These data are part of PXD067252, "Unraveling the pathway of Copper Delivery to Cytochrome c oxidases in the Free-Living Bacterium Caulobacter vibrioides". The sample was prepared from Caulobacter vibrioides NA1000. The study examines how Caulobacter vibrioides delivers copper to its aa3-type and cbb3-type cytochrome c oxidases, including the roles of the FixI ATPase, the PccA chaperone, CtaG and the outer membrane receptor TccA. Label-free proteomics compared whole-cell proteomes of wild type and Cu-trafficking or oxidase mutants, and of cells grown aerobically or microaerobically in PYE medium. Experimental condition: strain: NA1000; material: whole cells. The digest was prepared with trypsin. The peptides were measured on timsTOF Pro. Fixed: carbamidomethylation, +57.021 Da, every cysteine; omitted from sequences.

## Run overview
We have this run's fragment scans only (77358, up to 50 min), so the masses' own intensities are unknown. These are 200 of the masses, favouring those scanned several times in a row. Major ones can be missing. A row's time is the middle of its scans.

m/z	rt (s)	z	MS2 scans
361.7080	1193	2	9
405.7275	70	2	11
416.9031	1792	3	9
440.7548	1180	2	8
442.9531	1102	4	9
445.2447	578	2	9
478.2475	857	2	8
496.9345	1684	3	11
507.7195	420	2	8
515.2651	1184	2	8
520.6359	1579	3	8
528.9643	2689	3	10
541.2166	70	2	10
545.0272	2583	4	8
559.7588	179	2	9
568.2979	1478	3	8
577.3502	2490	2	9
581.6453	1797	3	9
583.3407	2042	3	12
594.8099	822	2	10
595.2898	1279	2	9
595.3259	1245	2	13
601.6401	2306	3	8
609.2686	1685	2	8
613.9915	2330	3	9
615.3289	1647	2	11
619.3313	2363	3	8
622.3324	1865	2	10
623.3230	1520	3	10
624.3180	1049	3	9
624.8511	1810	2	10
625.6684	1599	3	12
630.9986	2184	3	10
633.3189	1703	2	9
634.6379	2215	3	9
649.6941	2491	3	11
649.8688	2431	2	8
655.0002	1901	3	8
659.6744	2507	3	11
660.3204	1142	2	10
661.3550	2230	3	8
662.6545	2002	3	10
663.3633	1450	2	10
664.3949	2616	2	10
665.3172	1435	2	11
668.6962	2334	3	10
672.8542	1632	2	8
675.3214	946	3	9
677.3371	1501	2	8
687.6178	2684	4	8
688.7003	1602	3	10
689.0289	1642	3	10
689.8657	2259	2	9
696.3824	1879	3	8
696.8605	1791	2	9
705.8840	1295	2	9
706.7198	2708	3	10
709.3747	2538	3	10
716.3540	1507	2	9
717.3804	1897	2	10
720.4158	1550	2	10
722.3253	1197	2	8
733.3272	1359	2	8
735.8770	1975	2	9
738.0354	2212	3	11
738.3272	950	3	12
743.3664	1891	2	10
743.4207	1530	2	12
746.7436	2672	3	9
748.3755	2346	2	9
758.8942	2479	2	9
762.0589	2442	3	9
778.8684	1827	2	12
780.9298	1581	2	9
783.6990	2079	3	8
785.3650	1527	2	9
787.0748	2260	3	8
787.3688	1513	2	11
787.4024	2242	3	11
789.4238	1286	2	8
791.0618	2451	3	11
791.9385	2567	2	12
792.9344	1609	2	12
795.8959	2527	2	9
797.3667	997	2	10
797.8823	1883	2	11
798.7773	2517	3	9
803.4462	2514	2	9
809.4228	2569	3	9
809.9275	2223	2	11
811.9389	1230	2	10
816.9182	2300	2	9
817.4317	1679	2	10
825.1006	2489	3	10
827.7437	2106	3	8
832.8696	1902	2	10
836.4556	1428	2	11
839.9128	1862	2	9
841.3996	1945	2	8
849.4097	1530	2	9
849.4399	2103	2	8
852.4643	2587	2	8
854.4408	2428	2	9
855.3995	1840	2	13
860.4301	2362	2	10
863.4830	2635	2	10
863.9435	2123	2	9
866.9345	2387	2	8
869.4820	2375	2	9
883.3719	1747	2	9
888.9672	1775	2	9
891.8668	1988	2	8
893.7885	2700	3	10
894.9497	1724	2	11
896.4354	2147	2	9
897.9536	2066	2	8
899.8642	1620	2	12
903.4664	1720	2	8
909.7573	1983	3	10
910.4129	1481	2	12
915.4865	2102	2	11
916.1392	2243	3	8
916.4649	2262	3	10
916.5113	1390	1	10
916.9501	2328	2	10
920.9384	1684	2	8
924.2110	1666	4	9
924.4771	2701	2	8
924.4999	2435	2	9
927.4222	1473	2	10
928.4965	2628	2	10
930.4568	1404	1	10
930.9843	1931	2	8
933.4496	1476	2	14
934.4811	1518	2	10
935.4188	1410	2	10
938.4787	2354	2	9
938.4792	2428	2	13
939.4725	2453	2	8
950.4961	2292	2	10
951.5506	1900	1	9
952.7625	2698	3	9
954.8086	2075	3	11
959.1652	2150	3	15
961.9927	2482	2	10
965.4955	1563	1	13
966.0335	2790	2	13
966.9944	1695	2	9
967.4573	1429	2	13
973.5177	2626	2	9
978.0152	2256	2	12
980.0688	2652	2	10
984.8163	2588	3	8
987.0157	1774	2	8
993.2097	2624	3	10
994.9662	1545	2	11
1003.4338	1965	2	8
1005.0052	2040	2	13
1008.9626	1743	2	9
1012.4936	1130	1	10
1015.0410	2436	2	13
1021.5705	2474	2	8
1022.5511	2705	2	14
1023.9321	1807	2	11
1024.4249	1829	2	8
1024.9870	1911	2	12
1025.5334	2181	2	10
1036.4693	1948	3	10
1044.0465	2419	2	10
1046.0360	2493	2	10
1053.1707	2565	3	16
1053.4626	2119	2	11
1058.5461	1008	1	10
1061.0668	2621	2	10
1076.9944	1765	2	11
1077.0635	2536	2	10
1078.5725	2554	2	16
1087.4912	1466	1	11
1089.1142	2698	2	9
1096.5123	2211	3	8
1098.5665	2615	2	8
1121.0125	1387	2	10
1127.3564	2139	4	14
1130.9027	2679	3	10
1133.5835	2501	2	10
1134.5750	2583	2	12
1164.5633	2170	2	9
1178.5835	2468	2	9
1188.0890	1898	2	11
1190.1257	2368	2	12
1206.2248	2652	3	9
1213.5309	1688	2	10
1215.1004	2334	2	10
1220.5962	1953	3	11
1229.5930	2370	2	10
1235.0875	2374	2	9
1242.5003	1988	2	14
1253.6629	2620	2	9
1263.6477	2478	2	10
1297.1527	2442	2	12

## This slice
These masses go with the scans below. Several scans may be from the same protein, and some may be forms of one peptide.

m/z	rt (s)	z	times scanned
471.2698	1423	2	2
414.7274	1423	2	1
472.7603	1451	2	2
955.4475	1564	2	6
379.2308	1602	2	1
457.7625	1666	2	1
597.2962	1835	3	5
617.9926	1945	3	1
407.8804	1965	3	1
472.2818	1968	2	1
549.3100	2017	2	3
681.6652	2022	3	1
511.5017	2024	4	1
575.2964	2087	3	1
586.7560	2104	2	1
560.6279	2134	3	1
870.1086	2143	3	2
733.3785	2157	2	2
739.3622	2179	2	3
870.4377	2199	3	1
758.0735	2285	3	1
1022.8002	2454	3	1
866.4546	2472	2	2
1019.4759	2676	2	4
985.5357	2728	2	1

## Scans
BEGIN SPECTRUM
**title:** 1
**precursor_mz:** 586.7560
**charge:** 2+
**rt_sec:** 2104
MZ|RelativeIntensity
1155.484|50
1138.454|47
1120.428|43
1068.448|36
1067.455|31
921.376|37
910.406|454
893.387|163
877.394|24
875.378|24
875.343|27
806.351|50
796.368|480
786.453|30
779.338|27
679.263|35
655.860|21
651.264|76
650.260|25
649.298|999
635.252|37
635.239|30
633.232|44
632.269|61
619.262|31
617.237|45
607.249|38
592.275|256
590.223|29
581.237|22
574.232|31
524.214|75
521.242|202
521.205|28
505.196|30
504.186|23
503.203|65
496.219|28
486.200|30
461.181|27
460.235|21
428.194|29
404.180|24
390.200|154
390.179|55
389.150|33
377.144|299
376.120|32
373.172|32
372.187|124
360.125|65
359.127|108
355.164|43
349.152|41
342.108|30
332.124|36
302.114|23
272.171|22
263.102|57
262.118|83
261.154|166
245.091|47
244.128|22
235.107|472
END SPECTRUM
Top hit: DFNFGAMENK
Assignment confidence: 99%
Peak identities: a2 at 235.107 | y2-NH3 at 244.128 | b2-H2O at 245.091 | y2 at 261.154 | int(FN) at 262.118 | b2 at 263.102 | a3 at 349.152 | b3-NH3 at 360.125 | y3-H2O at 372.187 | y3-NH3 at 373.172 | b3 at 377.144 | int(GAME) at 389.150 | y7-NH3++ at 390.179 | y3 at 390.200 | a4 at 496.219 | y4 at 521.242 | b4 at 524.214 | b5 at 581.237 | y5 at 592.275 | y6-NH3 at 632.269 | b6-NH3 at 635.252 | y6 at 649.298 | y7-NH3 at 779.338 | y7 at 796.368 | y8-NH3 at 893.387 | y8 at 910.406

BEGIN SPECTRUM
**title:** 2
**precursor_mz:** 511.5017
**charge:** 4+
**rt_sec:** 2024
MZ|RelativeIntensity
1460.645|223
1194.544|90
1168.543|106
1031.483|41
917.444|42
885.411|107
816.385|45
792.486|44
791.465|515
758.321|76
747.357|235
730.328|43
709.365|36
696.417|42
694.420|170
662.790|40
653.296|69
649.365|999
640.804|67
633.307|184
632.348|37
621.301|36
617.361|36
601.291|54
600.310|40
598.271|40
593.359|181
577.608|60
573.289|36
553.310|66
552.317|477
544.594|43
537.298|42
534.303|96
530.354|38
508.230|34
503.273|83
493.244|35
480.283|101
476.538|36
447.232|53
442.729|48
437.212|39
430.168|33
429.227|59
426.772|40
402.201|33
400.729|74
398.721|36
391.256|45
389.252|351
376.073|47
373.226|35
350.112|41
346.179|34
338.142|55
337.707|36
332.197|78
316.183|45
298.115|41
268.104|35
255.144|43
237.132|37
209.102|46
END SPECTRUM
Top hit: IEAVVAHEYFHNWTGNR
Assignment confidence: 90%
Peak identities: y3 at 346.179 | y4-H2O at 429.227 | y4 at 447.232 | y5 at 633.307 | y10-H2O++ at 653.296 | y6-NH3 at 730.328 | y6 at 747.357 | y8 at 1031.483 | y9 at 1194.544 | y11 at 1460.645

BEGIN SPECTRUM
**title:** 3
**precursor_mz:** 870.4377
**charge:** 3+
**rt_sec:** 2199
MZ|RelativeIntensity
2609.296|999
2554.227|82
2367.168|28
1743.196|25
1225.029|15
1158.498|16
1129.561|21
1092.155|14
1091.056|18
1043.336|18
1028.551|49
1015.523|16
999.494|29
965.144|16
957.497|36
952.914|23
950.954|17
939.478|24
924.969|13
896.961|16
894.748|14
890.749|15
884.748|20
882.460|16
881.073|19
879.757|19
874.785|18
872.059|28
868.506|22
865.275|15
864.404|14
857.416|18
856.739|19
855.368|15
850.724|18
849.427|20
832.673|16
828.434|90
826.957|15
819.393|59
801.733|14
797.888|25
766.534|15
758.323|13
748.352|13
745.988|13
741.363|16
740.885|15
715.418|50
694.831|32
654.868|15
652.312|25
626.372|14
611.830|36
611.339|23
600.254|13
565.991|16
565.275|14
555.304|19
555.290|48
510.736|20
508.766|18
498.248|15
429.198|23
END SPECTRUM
Top hit: IEADGKFPHLLSN[Deamidated]GNPVASGSLDGGR
Assignment confidence: 60%
Close rivals: another sequence or form, 40%
Peak identities: b4 at 429.198 | b9++ at 498.248 | y12++ at 565.275 | b11++ at 611.339 | y15++ at 694.831 | b14++ at 740.885 | y8 at 748.352 | b15++ at 797.888 | y9 at 819.393 | y19++ at 924.969 | y11 at 1015.523 | y22++ at 1091.056 | y12 at 1129.561 | y24 at 2367.168 | precursor at 2609.296

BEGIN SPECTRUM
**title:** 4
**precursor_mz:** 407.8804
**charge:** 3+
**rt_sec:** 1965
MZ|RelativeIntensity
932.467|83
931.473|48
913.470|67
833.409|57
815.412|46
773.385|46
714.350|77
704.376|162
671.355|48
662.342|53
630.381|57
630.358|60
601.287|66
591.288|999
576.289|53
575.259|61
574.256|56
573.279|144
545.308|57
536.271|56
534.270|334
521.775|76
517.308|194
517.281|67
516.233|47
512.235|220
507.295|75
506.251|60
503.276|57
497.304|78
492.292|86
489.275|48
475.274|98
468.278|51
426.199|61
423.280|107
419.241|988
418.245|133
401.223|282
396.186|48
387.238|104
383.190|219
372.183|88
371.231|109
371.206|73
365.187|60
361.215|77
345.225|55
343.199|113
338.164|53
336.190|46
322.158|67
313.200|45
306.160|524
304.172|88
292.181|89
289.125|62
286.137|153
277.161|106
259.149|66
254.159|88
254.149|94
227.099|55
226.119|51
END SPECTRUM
Top hit: YKPELGDLMR
Assignment confidence: 99%
Peak identities: int(LGD) at 286.137 | y2 at 306.160 | b3-H2O at 371.206 | y3 at 419.241 | int(KPEL) at 468.278 | int(PELGD) at 512.235 | y4 at 534.270 | y5-H2O at 573.279 | y5-NH3 at 574.256 | y5 at 591.288 | y6 at 704.376 | y7-H2O at 815.412 | y7 at 833.409

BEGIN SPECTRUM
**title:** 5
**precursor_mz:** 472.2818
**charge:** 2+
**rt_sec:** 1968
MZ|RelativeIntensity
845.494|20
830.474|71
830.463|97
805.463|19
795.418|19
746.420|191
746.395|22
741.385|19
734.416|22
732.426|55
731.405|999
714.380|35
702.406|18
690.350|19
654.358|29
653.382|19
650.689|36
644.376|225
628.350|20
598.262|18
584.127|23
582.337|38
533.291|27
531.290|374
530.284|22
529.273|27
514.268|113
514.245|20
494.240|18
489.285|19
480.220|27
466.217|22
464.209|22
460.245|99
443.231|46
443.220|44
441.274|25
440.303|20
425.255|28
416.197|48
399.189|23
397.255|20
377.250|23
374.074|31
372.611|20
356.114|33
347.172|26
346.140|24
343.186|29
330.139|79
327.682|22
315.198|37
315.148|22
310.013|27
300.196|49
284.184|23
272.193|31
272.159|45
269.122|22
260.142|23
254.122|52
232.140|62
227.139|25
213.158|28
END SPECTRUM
Top hit: LVSIAIDGR
Assignment confidence: 99%
Peak identities: b2 at 213.158 | y2 at 232.140 | int(SIA) at 272.159 | a3 at 272.193 | b3 at 300.196 | y3-NH3 at 330.139 | y3 at 347.172 | y4-NH3 at 443.220 | y4 at 460.245 | y5-NH3 at 514.268 | y5 at 531.290 | y6 at 644.376 | y7-NH3 at 714.380 | y7 at 731.405 | y8 at 830.474

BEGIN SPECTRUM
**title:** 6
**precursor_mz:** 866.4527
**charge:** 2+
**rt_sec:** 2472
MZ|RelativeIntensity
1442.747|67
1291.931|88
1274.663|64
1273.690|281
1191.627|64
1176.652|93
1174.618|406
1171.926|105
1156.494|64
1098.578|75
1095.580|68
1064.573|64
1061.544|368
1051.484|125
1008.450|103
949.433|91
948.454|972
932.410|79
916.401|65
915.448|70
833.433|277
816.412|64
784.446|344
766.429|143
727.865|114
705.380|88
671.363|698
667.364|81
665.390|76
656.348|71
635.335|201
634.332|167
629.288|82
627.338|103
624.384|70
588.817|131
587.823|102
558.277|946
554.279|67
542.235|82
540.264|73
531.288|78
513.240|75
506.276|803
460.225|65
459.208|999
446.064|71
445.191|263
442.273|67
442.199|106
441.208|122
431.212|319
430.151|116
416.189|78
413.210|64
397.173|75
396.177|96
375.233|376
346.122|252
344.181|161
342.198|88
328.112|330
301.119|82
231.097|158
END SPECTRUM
Top hit: DTEIVLLDQAQMTVR
Assignment confidence: 99%
Peak identities: int(TE) at 231.097 | b3-H2O at 328.112 | int(TEI) at 344.181 | b3 at 346.122 | y3 at 375.233 | a4 at 431.212 | b4 at 459.208 | int(QMTV) at 460.225 | y4 at 506.276 | b5-H2O at 540.264 | b5 at 558.277 | y10++ at 587.823 | y5 at 634.332 | b6 at 671.363 | y6 at 705.380 | b7-H2O at 766.429 | b7 at 784.446 | y7-NH3 at 816.412 | y7 at 833.433 | y8 at 948.454 | y9 at 1061.544 | b10 at 1098.578 | y10 at 1174.618 | y11 at 1273.690

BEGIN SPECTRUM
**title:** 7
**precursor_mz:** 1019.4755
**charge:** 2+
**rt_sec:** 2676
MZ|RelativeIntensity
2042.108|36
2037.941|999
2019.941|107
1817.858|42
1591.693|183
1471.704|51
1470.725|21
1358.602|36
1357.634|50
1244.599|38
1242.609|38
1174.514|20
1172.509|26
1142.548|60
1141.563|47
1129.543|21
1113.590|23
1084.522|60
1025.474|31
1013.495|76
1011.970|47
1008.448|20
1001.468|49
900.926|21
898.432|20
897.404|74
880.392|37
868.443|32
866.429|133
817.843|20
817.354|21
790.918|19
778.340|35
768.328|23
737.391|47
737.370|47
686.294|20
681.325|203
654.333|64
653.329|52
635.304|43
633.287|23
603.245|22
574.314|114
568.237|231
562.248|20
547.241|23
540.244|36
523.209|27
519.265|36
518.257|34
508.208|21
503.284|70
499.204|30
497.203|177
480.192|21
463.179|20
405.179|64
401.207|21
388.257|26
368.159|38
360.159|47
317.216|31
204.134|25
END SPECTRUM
Top hit: YGFEALDTGAFEYADALGK
Assignment confidence: 99%
Peak identities: y2 at 204.134 | y3 at 317.216 | b3 at 368.159 | y4 at 388.257 | int(GFEA) at 405.179 | b4 at 497.203 | y5 at 503.284 | a5 at 540.244 | b5 at 568.237 | y6 at 574.314 | a6 at 653.329 | b6 at 681.325 | y7 at 737.391 | b7-H2O at 778.340 | y8 at 866.429 | b8 at 897.404 | y17-NH3++ at 900.926 | y9 at 1013.495 | b10 at 1025.474 | y10 at 1084.522 | y11 at 1141.563 | b11 at 1172.509 | y12 at 1242.609 | y13 at 1357.634 | y14 at 1470.725 | y17 at 1817.858 | precursor at 2037.941

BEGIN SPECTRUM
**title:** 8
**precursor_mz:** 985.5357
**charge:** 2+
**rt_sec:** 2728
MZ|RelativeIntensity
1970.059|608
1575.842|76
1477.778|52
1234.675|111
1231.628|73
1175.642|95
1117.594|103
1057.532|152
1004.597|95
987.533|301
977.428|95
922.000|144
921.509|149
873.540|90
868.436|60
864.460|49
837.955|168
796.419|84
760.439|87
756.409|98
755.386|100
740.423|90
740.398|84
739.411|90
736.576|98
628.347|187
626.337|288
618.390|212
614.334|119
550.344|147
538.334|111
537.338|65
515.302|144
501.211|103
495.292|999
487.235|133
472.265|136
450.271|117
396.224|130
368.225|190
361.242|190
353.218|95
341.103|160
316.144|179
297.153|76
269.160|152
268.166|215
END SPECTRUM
Top hit: GAPAVVMLGGDEIAAGTVTIK
Assignment confidence: 99%
Peak identities: int(PAV) at 268.166 | a4 at 269.160 | b4 at 297.153 | y3 at 361.242 | b5 at 396.224 | b6 at 495.292 | y6 at 618.390 | b7 at 626.337 | b8 at 739.411 | y18-NH3++ at 864.460 | y9 at 873.540 | y19++ at 921.509 | y11 at 1117.594 | precursor at 1970.059

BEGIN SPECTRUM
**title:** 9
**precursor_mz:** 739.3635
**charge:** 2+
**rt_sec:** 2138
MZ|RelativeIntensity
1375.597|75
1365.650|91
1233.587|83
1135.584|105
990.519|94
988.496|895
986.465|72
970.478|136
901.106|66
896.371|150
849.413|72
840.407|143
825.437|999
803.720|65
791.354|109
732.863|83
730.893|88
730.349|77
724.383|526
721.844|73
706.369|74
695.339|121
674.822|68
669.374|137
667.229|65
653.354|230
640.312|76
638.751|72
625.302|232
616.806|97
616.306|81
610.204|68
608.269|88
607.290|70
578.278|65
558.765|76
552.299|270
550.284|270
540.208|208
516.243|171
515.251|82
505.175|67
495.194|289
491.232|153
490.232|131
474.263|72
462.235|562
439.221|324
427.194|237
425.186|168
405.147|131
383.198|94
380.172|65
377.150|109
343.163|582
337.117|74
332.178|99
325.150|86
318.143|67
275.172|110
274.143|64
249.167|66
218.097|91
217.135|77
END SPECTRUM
Top hit: IDNFYTATIYEK
Assignment confidence: 99%
Peak identities: int(TAT) at 274.143 | b3-H2O at 325.150 | b3 at 343.163 | int(DNF) at 377.150 | int(NFY) at 425.186 | y3 at 439.221 | a4 at 462.235 | b4 at 490.232 | int(DNFY) at 540.208 | y4 at 552.299 | y10-H2O++ at 616.306 | y10-NH3++ at 616.806 | y10++ at 625.302 | y5 at 653.354 | y6-H2O at 706.369 | y6 at 724.383 | precursor-H2O++ at 730.349 | y7 at 825.437 | y8-H2O at 970.478 | y8 at 988.496 | y9 at 1135.584

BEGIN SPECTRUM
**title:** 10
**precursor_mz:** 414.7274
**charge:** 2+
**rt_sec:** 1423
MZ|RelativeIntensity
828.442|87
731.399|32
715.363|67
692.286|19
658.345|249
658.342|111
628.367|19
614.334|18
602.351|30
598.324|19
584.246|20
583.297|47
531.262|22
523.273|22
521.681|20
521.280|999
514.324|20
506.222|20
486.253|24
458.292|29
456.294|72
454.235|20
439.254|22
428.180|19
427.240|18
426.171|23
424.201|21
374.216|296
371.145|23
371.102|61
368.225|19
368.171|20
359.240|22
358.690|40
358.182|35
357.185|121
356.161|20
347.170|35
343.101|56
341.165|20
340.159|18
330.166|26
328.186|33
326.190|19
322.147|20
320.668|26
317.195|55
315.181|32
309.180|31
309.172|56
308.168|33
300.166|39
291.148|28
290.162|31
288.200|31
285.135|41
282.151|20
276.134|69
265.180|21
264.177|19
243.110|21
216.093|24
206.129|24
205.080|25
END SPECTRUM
Top hit: LGHFGAAR
Assignment confidence: 99%
Peak identities: int(FGA) at 276.134 | int(HF) at 285.135 | b3-H2O at 290.162 | y3-NH3 at 300.166 | b3 at 308.168 | y3 at 317.195 | int(FGAA) at 347.170 | y4-NH3 at 357.185 | y7++ at 358.182 | y4 at 374.216 | y5 at 521.280 | b6 at 583.297 | y6 at 658.342 | y7 at 715.363 | precursor at 828.442

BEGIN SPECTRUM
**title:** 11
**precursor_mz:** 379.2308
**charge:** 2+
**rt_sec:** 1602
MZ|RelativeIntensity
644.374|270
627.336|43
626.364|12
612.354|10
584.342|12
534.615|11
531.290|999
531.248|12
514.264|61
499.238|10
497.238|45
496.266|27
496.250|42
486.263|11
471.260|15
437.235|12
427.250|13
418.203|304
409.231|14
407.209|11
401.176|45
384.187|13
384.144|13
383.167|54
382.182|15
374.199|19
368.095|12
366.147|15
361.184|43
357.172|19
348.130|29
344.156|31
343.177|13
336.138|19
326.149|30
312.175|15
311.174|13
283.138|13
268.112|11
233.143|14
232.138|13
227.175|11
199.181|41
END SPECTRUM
Top hit: LLLGEGR
Assignment confidence: 98%
Peak identities: a2 at 199.181 | b2 at 227.175 | y2 at 232.138 | y3-H2O at 343.177 | y3-NH3 at 344.156 | y3 at 361.184 | y4-NH3 at 401.176 | y4 at 418.203 | y5-NH3 at 514.264 | y5 at 531.290 | y6-H2O at 626.364 | y6 at 644.374

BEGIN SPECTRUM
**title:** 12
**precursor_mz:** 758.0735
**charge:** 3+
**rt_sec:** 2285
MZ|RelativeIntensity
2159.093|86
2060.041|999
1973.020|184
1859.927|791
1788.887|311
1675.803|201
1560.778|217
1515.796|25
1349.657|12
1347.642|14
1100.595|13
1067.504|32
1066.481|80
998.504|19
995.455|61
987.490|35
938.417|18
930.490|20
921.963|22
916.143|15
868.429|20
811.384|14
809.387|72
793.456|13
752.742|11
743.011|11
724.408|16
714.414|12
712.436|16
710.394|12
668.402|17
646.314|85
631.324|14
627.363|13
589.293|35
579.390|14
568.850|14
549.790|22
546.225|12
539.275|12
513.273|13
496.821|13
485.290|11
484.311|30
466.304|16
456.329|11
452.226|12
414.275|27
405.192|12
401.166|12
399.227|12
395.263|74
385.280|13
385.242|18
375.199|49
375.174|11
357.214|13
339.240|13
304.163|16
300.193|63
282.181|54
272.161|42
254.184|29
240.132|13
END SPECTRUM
Compared with scan 5, the neutral mass is about 1328.65 Da heavier. Shared peaks include scan 5's b3. Shifted by that mass: scan 5's y2 to 1560.778 (y15 here), y3 to 1675.803 (y16 here), y4 to 1788.887 (y17 here), y5 to 1859.927 (y18 here), y6 to 1973.020 (y19 here).
Top hit: LVSIAIDGRPLAAGEYGVDAER
Assignment confidence: 99%
Peak identities: int(SIA) at 272.161 | b3-H2O at 282.181 | b3 at 300.193 | y2 at 304.163 | y3 at 375.199 | int(SIAI) at 385.242 | b4-H2O at 395.263 | y7++ at 405.192 | b5-H2O at 466.304 | b5 at 484.311 | b6-H2O at 579.390 | y5 at 589.293 | y6 at 646.314 | b7 at 712.436 | y7 at 809.387 | y18-NH3++ at 921.963 | y8 at 938.417 | y9 at 995.455 | y10 at 1066.481 | y13 at 1347.642 | y15 at 1560.778 | y16 at 1675.803 | y17 at 1788.887 | y18 at 1859.927 | y19 at 1973.020 | y20 at 2060.041 | y21 at 2159.093

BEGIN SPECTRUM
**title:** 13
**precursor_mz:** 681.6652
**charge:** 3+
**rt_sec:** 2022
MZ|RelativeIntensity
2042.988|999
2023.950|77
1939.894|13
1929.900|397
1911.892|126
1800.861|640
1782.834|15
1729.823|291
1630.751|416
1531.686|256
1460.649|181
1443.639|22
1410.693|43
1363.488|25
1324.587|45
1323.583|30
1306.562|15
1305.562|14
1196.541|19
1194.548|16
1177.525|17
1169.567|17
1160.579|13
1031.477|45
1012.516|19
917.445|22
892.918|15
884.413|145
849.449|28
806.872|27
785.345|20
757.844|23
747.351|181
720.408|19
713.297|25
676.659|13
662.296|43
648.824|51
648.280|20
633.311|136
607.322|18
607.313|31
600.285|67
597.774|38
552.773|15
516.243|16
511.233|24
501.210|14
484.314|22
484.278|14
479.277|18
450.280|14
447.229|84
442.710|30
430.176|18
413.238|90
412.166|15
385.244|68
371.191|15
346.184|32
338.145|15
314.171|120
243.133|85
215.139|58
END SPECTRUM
The same neutral mass as scan 2, in a different charge state and at about the same time. The peaks in common include that scan's y3, y4, y5, y6, y8, y9 and y11.
Top hit: IEAVVAHEYFHNWTGNR
Assignment confidence: 99%
Peak identities: a2 at 215.139 | b2 at 243.133 | b3 at 314.171 | int(AHE) at 338.145 | y3 at 346.184 | a4 at 385.244 | b4 at 413.238 | int(HEY) at 430.176 | y7++ at 442.710 | y4 at 447.229 | int(AHEY) at 501.210 | y8++ at 516.243 | y9++ at 597.774 | y5 at 633.311 | b11++ at 648.824 | y10++ at 662.296 | b7 at 720.408 | y6 at 747.351 | y13-H2O++ at 806.872 | b8 at 849.449 | y7 at 884.413 | b9 at 1012.516 | y8 at 1031.477 | y9-NH3 at 1177.525 | y9 at 1194.548 | y10-H2O at 1305.562 | y10-NH3 at 1306.562 | y10 at 1323.583 | y10 13C at 1324.587 | b12 at 1410.693 | y11-NH3 at 1443.639 | y11 at 1460.649 | y12 at 1531.686 | y13 at 1630.751 | y14 at 1729.823 | y15-H2O at 1782.834 | y15 at 1800.861 | y16-H2O at 1911.892 | y16 at 1929.900 | precursor at 2042.988

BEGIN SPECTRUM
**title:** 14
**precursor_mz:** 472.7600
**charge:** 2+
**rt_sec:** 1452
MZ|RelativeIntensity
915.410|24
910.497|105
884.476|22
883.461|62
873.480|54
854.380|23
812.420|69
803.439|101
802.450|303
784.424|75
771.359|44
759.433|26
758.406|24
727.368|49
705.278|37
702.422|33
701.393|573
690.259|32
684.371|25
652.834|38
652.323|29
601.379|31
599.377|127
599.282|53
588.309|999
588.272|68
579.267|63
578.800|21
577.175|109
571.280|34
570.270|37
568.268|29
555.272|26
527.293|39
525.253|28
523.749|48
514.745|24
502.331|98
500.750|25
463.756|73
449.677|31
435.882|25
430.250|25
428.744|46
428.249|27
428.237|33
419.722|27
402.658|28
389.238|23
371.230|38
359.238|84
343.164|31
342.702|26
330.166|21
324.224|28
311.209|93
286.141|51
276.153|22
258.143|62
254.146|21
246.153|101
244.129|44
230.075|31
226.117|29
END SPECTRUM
Top hit: AATLDNIAR
Assignment confidence: 99%
Peak identities: b3-H2O at 226.117 | int(DN) at 230.075 | b3 at 244.129 | y2 at 246.153 | y5-NH3++ at 286.141 | int(TLD) at 330.166 | y3 at 359.238 | y8-H2O++ at 428.237 | precursor-H2O++ at 463.756 | b6-H2O at 568.268 | y5-NH3 at 571.280 | y5 at 588.309 | y6-NH3 at 684.371 | y6 at 701.393 | y7-H2O at 784.424 | y7 at 802.450 | y8 at 873.480

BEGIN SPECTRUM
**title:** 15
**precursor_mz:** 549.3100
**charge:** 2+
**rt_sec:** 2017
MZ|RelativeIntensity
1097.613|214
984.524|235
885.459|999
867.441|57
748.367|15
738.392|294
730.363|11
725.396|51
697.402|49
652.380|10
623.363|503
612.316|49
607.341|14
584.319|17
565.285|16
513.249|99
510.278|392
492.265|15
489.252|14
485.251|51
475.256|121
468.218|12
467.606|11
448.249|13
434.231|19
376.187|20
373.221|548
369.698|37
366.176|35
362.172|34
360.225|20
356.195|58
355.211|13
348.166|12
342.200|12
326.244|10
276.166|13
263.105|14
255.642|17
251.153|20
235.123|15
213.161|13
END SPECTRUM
Top hit: LVFDLHPTR
Assignment confidence: 99%
Peak identities: b2 at 213.161 | y4++ at 255.642 | int(FD) at 263.105 | y2 at 276.166 | y3-H2O at 355.211 | y3-NH3 at 356.195 | b3 at 360.225 | int(VFD) at 362.172 | int(DLH) at 366.176 | y6++ at 369.698 | y3 at 373.221 | int(FDL) at 376.187 | y7-H2O++ at 434.231 | b4 at 475.256 | y4-H2O at 492.265 | y4 at 510.278 | int(FDLH) at 513.249 | y5 at 623.363 | a6 at 697.402 | b6 at 725.396 | y6 at 738.392 | y7-H2O at 867.441 | y7 at 885.459 | y8 at 984.524 | precursor at 1097.613

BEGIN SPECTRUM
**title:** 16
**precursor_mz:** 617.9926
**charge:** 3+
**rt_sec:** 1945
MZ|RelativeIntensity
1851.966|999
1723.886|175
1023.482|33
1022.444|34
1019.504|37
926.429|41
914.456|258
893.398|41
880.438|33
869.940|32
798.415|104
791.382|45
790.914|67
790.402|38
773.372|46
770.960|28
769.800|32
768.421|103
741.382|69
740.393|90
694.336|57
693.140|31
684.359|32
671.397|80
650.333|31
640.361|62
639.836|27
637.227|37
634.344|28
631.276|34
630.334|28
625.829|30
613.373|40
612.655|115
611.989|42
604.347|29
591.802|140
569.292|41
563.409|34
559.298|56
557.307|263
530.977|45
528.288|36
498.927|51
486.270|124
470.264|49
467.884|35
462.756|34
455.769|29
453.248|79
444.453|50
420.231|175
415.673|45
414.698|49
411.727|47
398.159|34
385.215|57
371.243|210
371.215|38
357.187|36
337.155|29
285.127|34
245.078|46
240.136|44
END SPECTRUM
Top hit: KQVFHQAVDELADVPR
Assignment confidence: 99%
Peak identities: b2-NH3 at 240.136 | y3 at 371.243 | b7++ at 420.231 | y4 at 486.270 | y5 at 557.307 | b10++ at 591.802 | precursor-H2O+++ at 611.989 | b11-NH3++ at 639.836 | b5 at 640.361 | b13++ at 741.382 | b6 at 768.421 | b14++ at 790.914 | y14++ at 798.415 | y8 at 914.456 | y15 at 1723.886

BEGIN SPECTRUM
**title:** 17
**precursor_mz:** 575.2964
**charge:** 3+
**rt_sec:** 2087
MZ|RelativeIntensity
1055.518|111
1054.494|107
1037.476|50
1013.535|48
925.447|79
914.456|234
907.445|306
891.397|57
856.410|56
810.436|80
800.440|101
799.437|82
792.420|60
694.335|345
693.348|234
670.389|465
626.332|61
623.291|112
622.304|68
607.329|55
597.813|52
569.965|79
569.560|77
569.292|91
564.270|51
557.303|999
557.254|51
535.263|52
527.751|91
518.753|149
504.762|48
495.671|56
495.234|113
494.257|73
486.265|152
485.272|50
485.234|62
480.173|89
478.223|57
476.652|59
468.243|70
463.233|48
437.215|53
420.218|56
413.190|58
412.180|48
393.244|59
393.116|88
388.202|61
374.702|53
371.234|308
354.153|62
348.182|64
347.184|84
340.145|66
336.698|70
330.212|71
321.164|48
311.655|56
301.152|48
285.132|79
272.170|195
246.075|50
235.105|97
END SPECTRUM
Against scan 16, the neutral mass is about 128.09 Da lighter. The peaks in common include that scan's y3, y4, y5 and y8. Shifted by that mass, divided by the ion's charge: scan 16's b10++ to 527.751 (b9++ here).
Top hit: QVFHQAVDELADVPR
Assignment confidence: 99%
Peak identities: y2 at 272.170 | int(FH) at 285.132 | b5-H2O++ at 311.655 | y3 at 371.234 | int(FHQ) at 413.190 | b8++ at 463.233 | y4 at 486.265 | b4-H2O at 494.257 | b4-NH3 at 495.234 | b9-H2O++ at 518.753 | b9++ at 527.751 | y5 at 557.303 | precursor-H2O+++ at 569.292 | y11-H2O++ at 597.813 | b5-H2O at 622.304 | b5-NH3 at 623.291 | y6 at 670.389 | b6-H2O at 693.348 | b6-NH3 at 694.335 | b7-H2O at 792.420 | y7 at 799.437 | b7 at 810.436 | b8-H2O at 907.445 | y8 at 914.456 | b8 at 925.447 | y9 at 1013.535 | b9-NH3 at 1037.476 | b9 at 1054.494

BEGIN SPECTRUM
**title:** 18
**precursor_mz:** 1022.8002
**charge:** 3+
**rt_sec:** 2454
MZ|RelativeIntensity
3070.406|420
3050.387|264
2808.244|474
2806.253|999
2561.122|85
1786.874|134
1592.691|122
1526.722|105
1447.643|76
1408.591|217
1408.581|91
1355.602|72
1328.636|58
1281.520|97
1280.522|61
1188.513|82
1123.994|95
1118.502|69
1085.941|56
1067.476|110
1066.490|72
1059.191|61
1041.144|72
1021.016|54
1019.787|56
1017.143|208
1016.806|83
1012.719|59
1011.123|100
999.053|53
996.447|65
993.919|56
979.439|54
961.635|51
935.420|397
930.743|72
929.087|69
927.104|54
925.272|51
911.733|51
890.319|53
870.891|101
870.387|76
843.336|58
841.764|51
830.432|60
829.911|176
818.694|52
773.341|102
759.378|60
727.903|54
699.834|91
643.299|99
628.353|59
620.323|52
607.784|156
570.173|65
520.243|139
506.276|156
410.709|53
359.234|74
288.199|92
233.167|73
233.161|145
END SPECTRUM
Top hit: FLPDSDRPNEGVFALQDDDDQWM[Oxidation]ALR
Assignment confidence: 90%
Peak identities: a2 at 233.167 | y2 at 288.199 | y3 at 359.234 | y6++ at 410.709 | y4 at 506.276 | y5-CH4SO at 628.353 | b15++ at 829.911 | y14++ at 870.387 | y14++ 13C at 870.891 | precursor-H2O+++ at 1016.806 | precursor-H2O+++ 13C at 1017.143 | b19++ at 1066.490 | y19++ at 1118.502 | b20++ at 1123.994 | y10 at 1280.522 | y11 at 1408.581 | y13 at 1592.691 | b16 at 1786.874 | b22 at 2561.122 | y24 at 2806.253

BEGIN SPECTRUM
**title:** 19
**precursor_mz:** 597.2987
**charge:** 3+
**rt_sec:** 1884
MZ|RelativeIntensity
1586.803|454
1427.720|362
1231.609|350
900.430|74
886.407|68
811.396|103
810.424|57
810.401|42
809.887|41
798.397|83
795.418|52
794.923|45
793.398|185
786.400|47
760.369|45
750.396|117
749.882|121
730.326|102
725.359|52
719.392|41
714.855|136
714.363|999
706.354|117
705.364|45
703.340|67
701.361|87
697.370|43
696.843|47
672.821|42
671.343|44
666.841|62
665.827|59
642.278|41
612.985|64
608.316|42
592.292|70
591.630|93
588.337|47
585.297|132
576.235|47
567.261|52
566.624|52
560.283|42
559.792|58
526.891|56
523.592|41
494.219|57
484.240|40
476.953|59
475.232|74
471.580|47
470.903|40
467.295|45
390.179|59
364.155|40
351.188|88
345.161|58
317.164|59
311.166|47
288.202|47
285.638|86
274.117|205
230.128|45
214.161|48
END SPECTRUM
Top hit: GFSAPVNLSTDARPSDR
Assignment confidence: 90%
Peak identities: b3-H2O at 274.117 | y6++ at 351.188 | y9-NH3++ at 494.219 | precursor-NH3+++ at 591.630 | y12++ at 665.827 | y6 at 701.361 | y13-H2O++ at 705.364 | y13++ at 714.363 | y14++ at 749.882 | b8 at 786.400 | y15++ at 793.398 | y11 at 1231.609 | y13 at 1427.720

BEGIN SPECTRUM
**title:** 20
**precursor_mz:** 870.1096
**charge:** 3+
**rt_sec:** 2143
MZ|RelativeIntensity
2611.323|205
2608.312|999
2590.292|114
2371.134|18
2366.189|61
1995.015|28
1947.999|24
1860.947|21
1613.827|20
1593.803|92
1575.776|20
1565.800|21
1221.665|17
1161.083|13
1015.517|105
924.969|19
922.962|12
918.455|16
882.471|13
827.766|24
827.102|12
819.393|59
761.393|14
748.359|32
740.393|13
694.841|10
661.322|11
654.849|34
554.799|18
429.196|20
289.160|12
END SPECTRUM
Top hit: IEADGKFPHLLSNGNPVASGSLDGGR
Assignment confidence: 99%
Peak identities: y3 at 289.160 | b4 at 429.196 | b10++ at 554.799 | b12++ at 654.849 | y7 at 661.322 | b14++ at 740.393 | y8 at 748.359 | b7 at 761.393 | y9 at 819.393 | y10 at 918.455 | y11 at 1015.517 | b11 at 1221.665 | a15 at 1565.800 | b15-H2O at 1575.776 | b15 at 1593.803 | y17 at 1613.827 | b18 at 1860.947 | b19 at 1947.999 | y20 at 1995.015 | y24 at 2366.189 | precursor at 2608.312

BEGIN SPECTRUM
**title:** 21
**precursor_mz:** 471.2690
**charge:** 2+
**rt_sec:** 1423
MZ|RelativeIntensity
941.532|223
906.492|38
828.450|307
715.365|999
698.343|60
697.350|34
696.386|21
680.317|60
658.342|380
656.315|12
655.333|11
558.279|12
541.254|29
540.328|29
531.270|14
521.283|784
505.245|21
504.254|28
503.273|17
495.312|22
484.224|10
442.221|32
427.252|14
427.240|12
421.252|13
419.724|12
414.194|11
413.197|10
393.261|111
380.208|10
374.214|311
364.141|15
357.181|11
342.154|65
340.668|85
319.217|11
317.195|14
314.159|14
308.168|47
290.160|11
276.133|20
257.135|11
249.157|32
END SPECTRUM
Against scan 10, this peptide measures about 113.08 Da heavier. Recurring here: that scan's y3, y4, y5, y6 and y7. Shifted by that mass: that scan's b3 to 421.252 (b4 here), b6 to 696.386 (b7 here).
Top hit: LLGHFGAAR
Assignment confidence: 99%
Peak identities: int(FGA) at 276.133 | y3 at 317.195 | int(GHF) at 342.154 | y4-NH3 at 357.181 | y4 at 374.214 | a4 at 393.261 | int(HFGA) at 413.197 | b4 at 421.252 | y5-NH3 at 504.254 | y5 at 521.283 | y6 at 658.342 | b7 at 696.386 | y7-NH3 at 698.343 | y7 at 715.365 | y8 at 828.450 | precursor at 941.532

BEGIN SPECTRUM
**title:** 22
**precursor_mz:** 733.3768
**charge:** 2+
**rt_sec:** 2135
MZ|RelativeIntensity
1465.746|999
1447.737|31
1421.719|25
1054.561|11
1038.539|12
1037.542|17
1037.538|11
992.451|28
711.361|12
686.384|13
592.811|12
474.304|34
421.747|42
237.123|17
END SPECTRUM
Top hit: TYFPDRPDVLSR
Assignment confidence: 90%
Peak identities: a2 at 237.123 | y7++ at 421.747 | y4 at 474.304 | y10-NH3++ at 592.811 | y6 at 686.384 | b8 at 992.451 | y9-NH3 at 1037.538 | y9-NH3 13C at 1038.539 | y9 at 1054.561 | precursor at 1465.746

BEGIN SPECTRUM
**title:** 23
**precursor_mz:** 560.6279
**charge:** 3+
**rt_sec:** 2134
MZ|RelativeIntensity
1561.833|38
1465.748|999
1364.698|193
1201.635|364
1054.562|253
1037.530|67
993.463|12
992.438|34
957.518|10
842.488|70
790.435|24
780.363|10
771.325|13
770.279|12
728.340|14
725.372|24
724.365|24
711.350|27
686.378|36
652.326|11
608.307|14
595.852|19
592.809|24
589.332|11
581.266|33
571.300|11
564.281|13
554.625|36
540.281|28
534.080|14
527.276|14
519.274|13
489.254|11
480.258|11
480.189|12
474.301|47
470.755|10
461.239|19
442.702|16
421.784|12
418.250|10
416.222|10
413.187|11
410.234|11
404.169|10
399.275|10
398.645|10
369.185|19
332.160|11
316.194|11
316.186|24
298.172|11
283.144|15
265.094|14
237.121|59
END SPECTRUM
Compared with scan 22, this peptide measures about 214.12 Da heavier. Recurring here: scan 22's y4, y6 and y9.
Top hit: TITYFPDRPDVLSR
Assignment confidence: 99%
Peak identities: b3-H2O at 298.172 | b3 at 316.186 | b4-H2O at 461.239 | y8-NH3++ at 470.755 | y4 at 474.301 | y12+++ at 489.254 | y9-NH3++ at 519.274 | precursor-H2O+++ at 554.625 | int(PDRPD) at 581.266 | y5 at 589.332 | y10-NH3++ at 592.809 | b5-H2O at 608.307 | y6 at 686.378 | y12-H2O++ at 724.365 | y7 at 842.488 | y8 at 957.518 | y9-NH3 at 1037.530 | y9 at 1054.562 | y10 at 1201.635 | y11 at 1364.698 | y12 at 1465.748

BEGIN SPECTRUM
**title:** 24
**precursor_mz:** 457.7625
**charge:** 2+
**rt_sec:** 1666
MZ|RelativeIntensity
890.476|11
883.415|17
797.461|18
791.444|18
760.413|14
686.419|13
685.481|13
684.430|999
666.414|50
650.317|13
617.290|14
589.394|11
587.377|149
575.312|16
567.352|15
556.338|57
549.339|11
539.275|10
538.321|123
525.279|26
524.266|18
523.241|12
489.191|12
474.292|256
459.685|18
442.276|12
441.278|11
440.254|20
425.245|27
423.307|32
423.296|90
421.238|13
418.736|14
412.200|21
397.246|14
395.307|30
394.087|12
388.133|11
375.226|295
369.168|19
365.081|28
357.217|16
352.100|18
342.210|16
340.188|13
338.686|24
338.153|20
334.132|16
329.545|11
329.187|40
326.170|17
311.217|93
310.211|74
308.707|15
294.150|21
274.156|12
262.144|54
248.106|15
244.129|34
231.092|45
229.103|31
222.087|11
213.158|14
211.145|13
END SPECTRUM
Top hit: TEPLVLDK
Assignment confidence: 99%
Peak identities: int(PL) at 211.145 | int(LV) at 213.158 | y2-H2O at 244.129 | y2 at 262.144 | int(PLV) at 310.211 | int(EPL) at 340.188 | y3-H2O at 357.217 | y3 at 375.226 | int(PLVL) at 423.296 | y4 at 474.292 | int(PLVLD) at 538.321 | y5 at 587.377 | y6-H2O at 666.414 | y6 at 684.430

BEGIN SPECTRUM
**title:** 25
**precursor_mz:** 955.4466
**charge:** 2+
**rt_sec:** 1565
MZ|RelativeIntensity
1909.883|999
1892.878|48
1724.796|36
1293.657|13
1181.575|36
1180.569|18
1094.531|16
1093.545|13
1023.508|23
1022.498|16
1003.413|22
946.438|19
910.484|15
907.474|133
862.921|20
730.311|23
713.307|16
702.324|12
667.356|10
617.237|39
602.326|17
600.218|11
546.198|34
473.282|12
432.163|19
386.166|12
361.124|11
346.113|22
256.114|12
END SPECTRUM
Top hit: NACAEALSADPHAENLAR
Assignment confidence: 99%
Peak identities: b3 at 346.113 | y4 at 473.282 | b5 at 546.198 | b6-NH3 at 600.218 | y5 at 602.326 | b6 at 617.237 | a7 at 702.324 | b7 at 730.311 | y8 at 907.474 | precursor-H2O++ at 946.438 | b10 at 1003.413 | y9 at 1022.498 | y10 at 1093.545 | y11 at 1180.569 | y12 at 1293.657 | y16 at 1724.796 | precursor at 1909.883

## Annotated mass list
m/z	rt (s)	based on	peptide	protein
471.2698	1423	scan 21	LLGHFGAAR	pepN
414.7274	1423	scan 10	LGHFGAAR	pepN
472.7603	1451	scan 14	AATLDNIAR	hisS
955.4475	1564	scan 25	NACAEALSADPHAENLAR	pepN
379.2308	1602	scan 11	LLLGEGR	hisS
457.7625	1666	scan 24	TEPLVLDK	pepN
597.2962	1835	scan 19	GFSAPVNLSTDARPSDR	pepN
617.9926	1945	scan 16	KQVFHQAVDELADVPR	Organic solvent resistance transport system Ttg2D protein (A0A0H3CD94)
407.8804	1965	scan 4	YKPELGDLMR	pepN
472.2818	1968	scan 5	LVSIAIDGR	pepN
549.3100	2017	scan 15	LVFDLHPTR	pepN
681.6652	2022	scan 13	IEAVVAHEYFHNWTGNR	pepN
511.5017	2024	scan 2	IEAVVAHEYFHNWTGNR	pepN
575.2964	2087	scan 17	QVFHQAVDELADVPR	Organic solvent resistance transport system Ttg2D protein (A0A0H3CD94)
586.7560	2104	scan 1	DFNFGAMENK	pepN
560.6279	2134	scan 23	TITYFPDRPDVLSR	pepN
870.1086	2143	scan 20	IEADGKFPHLLSNGNPVASGSLDGGR	pepN
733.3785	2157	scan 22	TYFPDRPDVLSR	pepN
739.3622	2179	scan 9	IDNFYTATIYEK	pepN
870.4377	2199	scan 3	IEADGKFPHLLSN[Deamidated]GNPVASGSLDGGR (uncertain)	pepN, if the peptide is right
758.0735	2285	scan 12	LVSIAIDGRPLAAGEYGVDAER	pepN
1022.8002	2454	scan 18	FLPDSDRPNEGVFALQDDDDQWM[Oxidation]ALR	hisS
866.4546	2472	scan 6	DTEIVLLDQAQMTVR	pepN
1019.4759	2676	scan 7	YGFEALDTGAFEYADALGK	hisS
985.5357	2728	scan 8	GAPAVVMLGGDEIAAGTVTIK	hisS

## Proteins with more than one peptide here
- Scans 1, 2, 4, 5, 6, 9, 10, 12, 13, 15, 19, 20, 21, 22, 23, 24 and 25: 16 peptides of Aminopeptidase N (pepN, P37893). These scans cover residues 26-34, 62-83, 130-143, 148-173, 259-268, 293-309, 374-385, 501-515, 530-546, 675-701, 734-741 and 829-838 of its 863 residues. Scan 3 may belong here too.
- Scans 7, 8, 11, 14 and 18: 5 peptides of Histidine--tRNA ligase (hisS, Q9A2P3). These scans cover residues 47-91, 217-223, 257-265 and 432-452 of its 495 residues.
- Scans 16 and 17: 2 peptides of Organic solvent resistance transport system Ttg2D protein (CCNA_03807, A0A0H3CD94). These scans cover residues 73-88 of its 220 residues.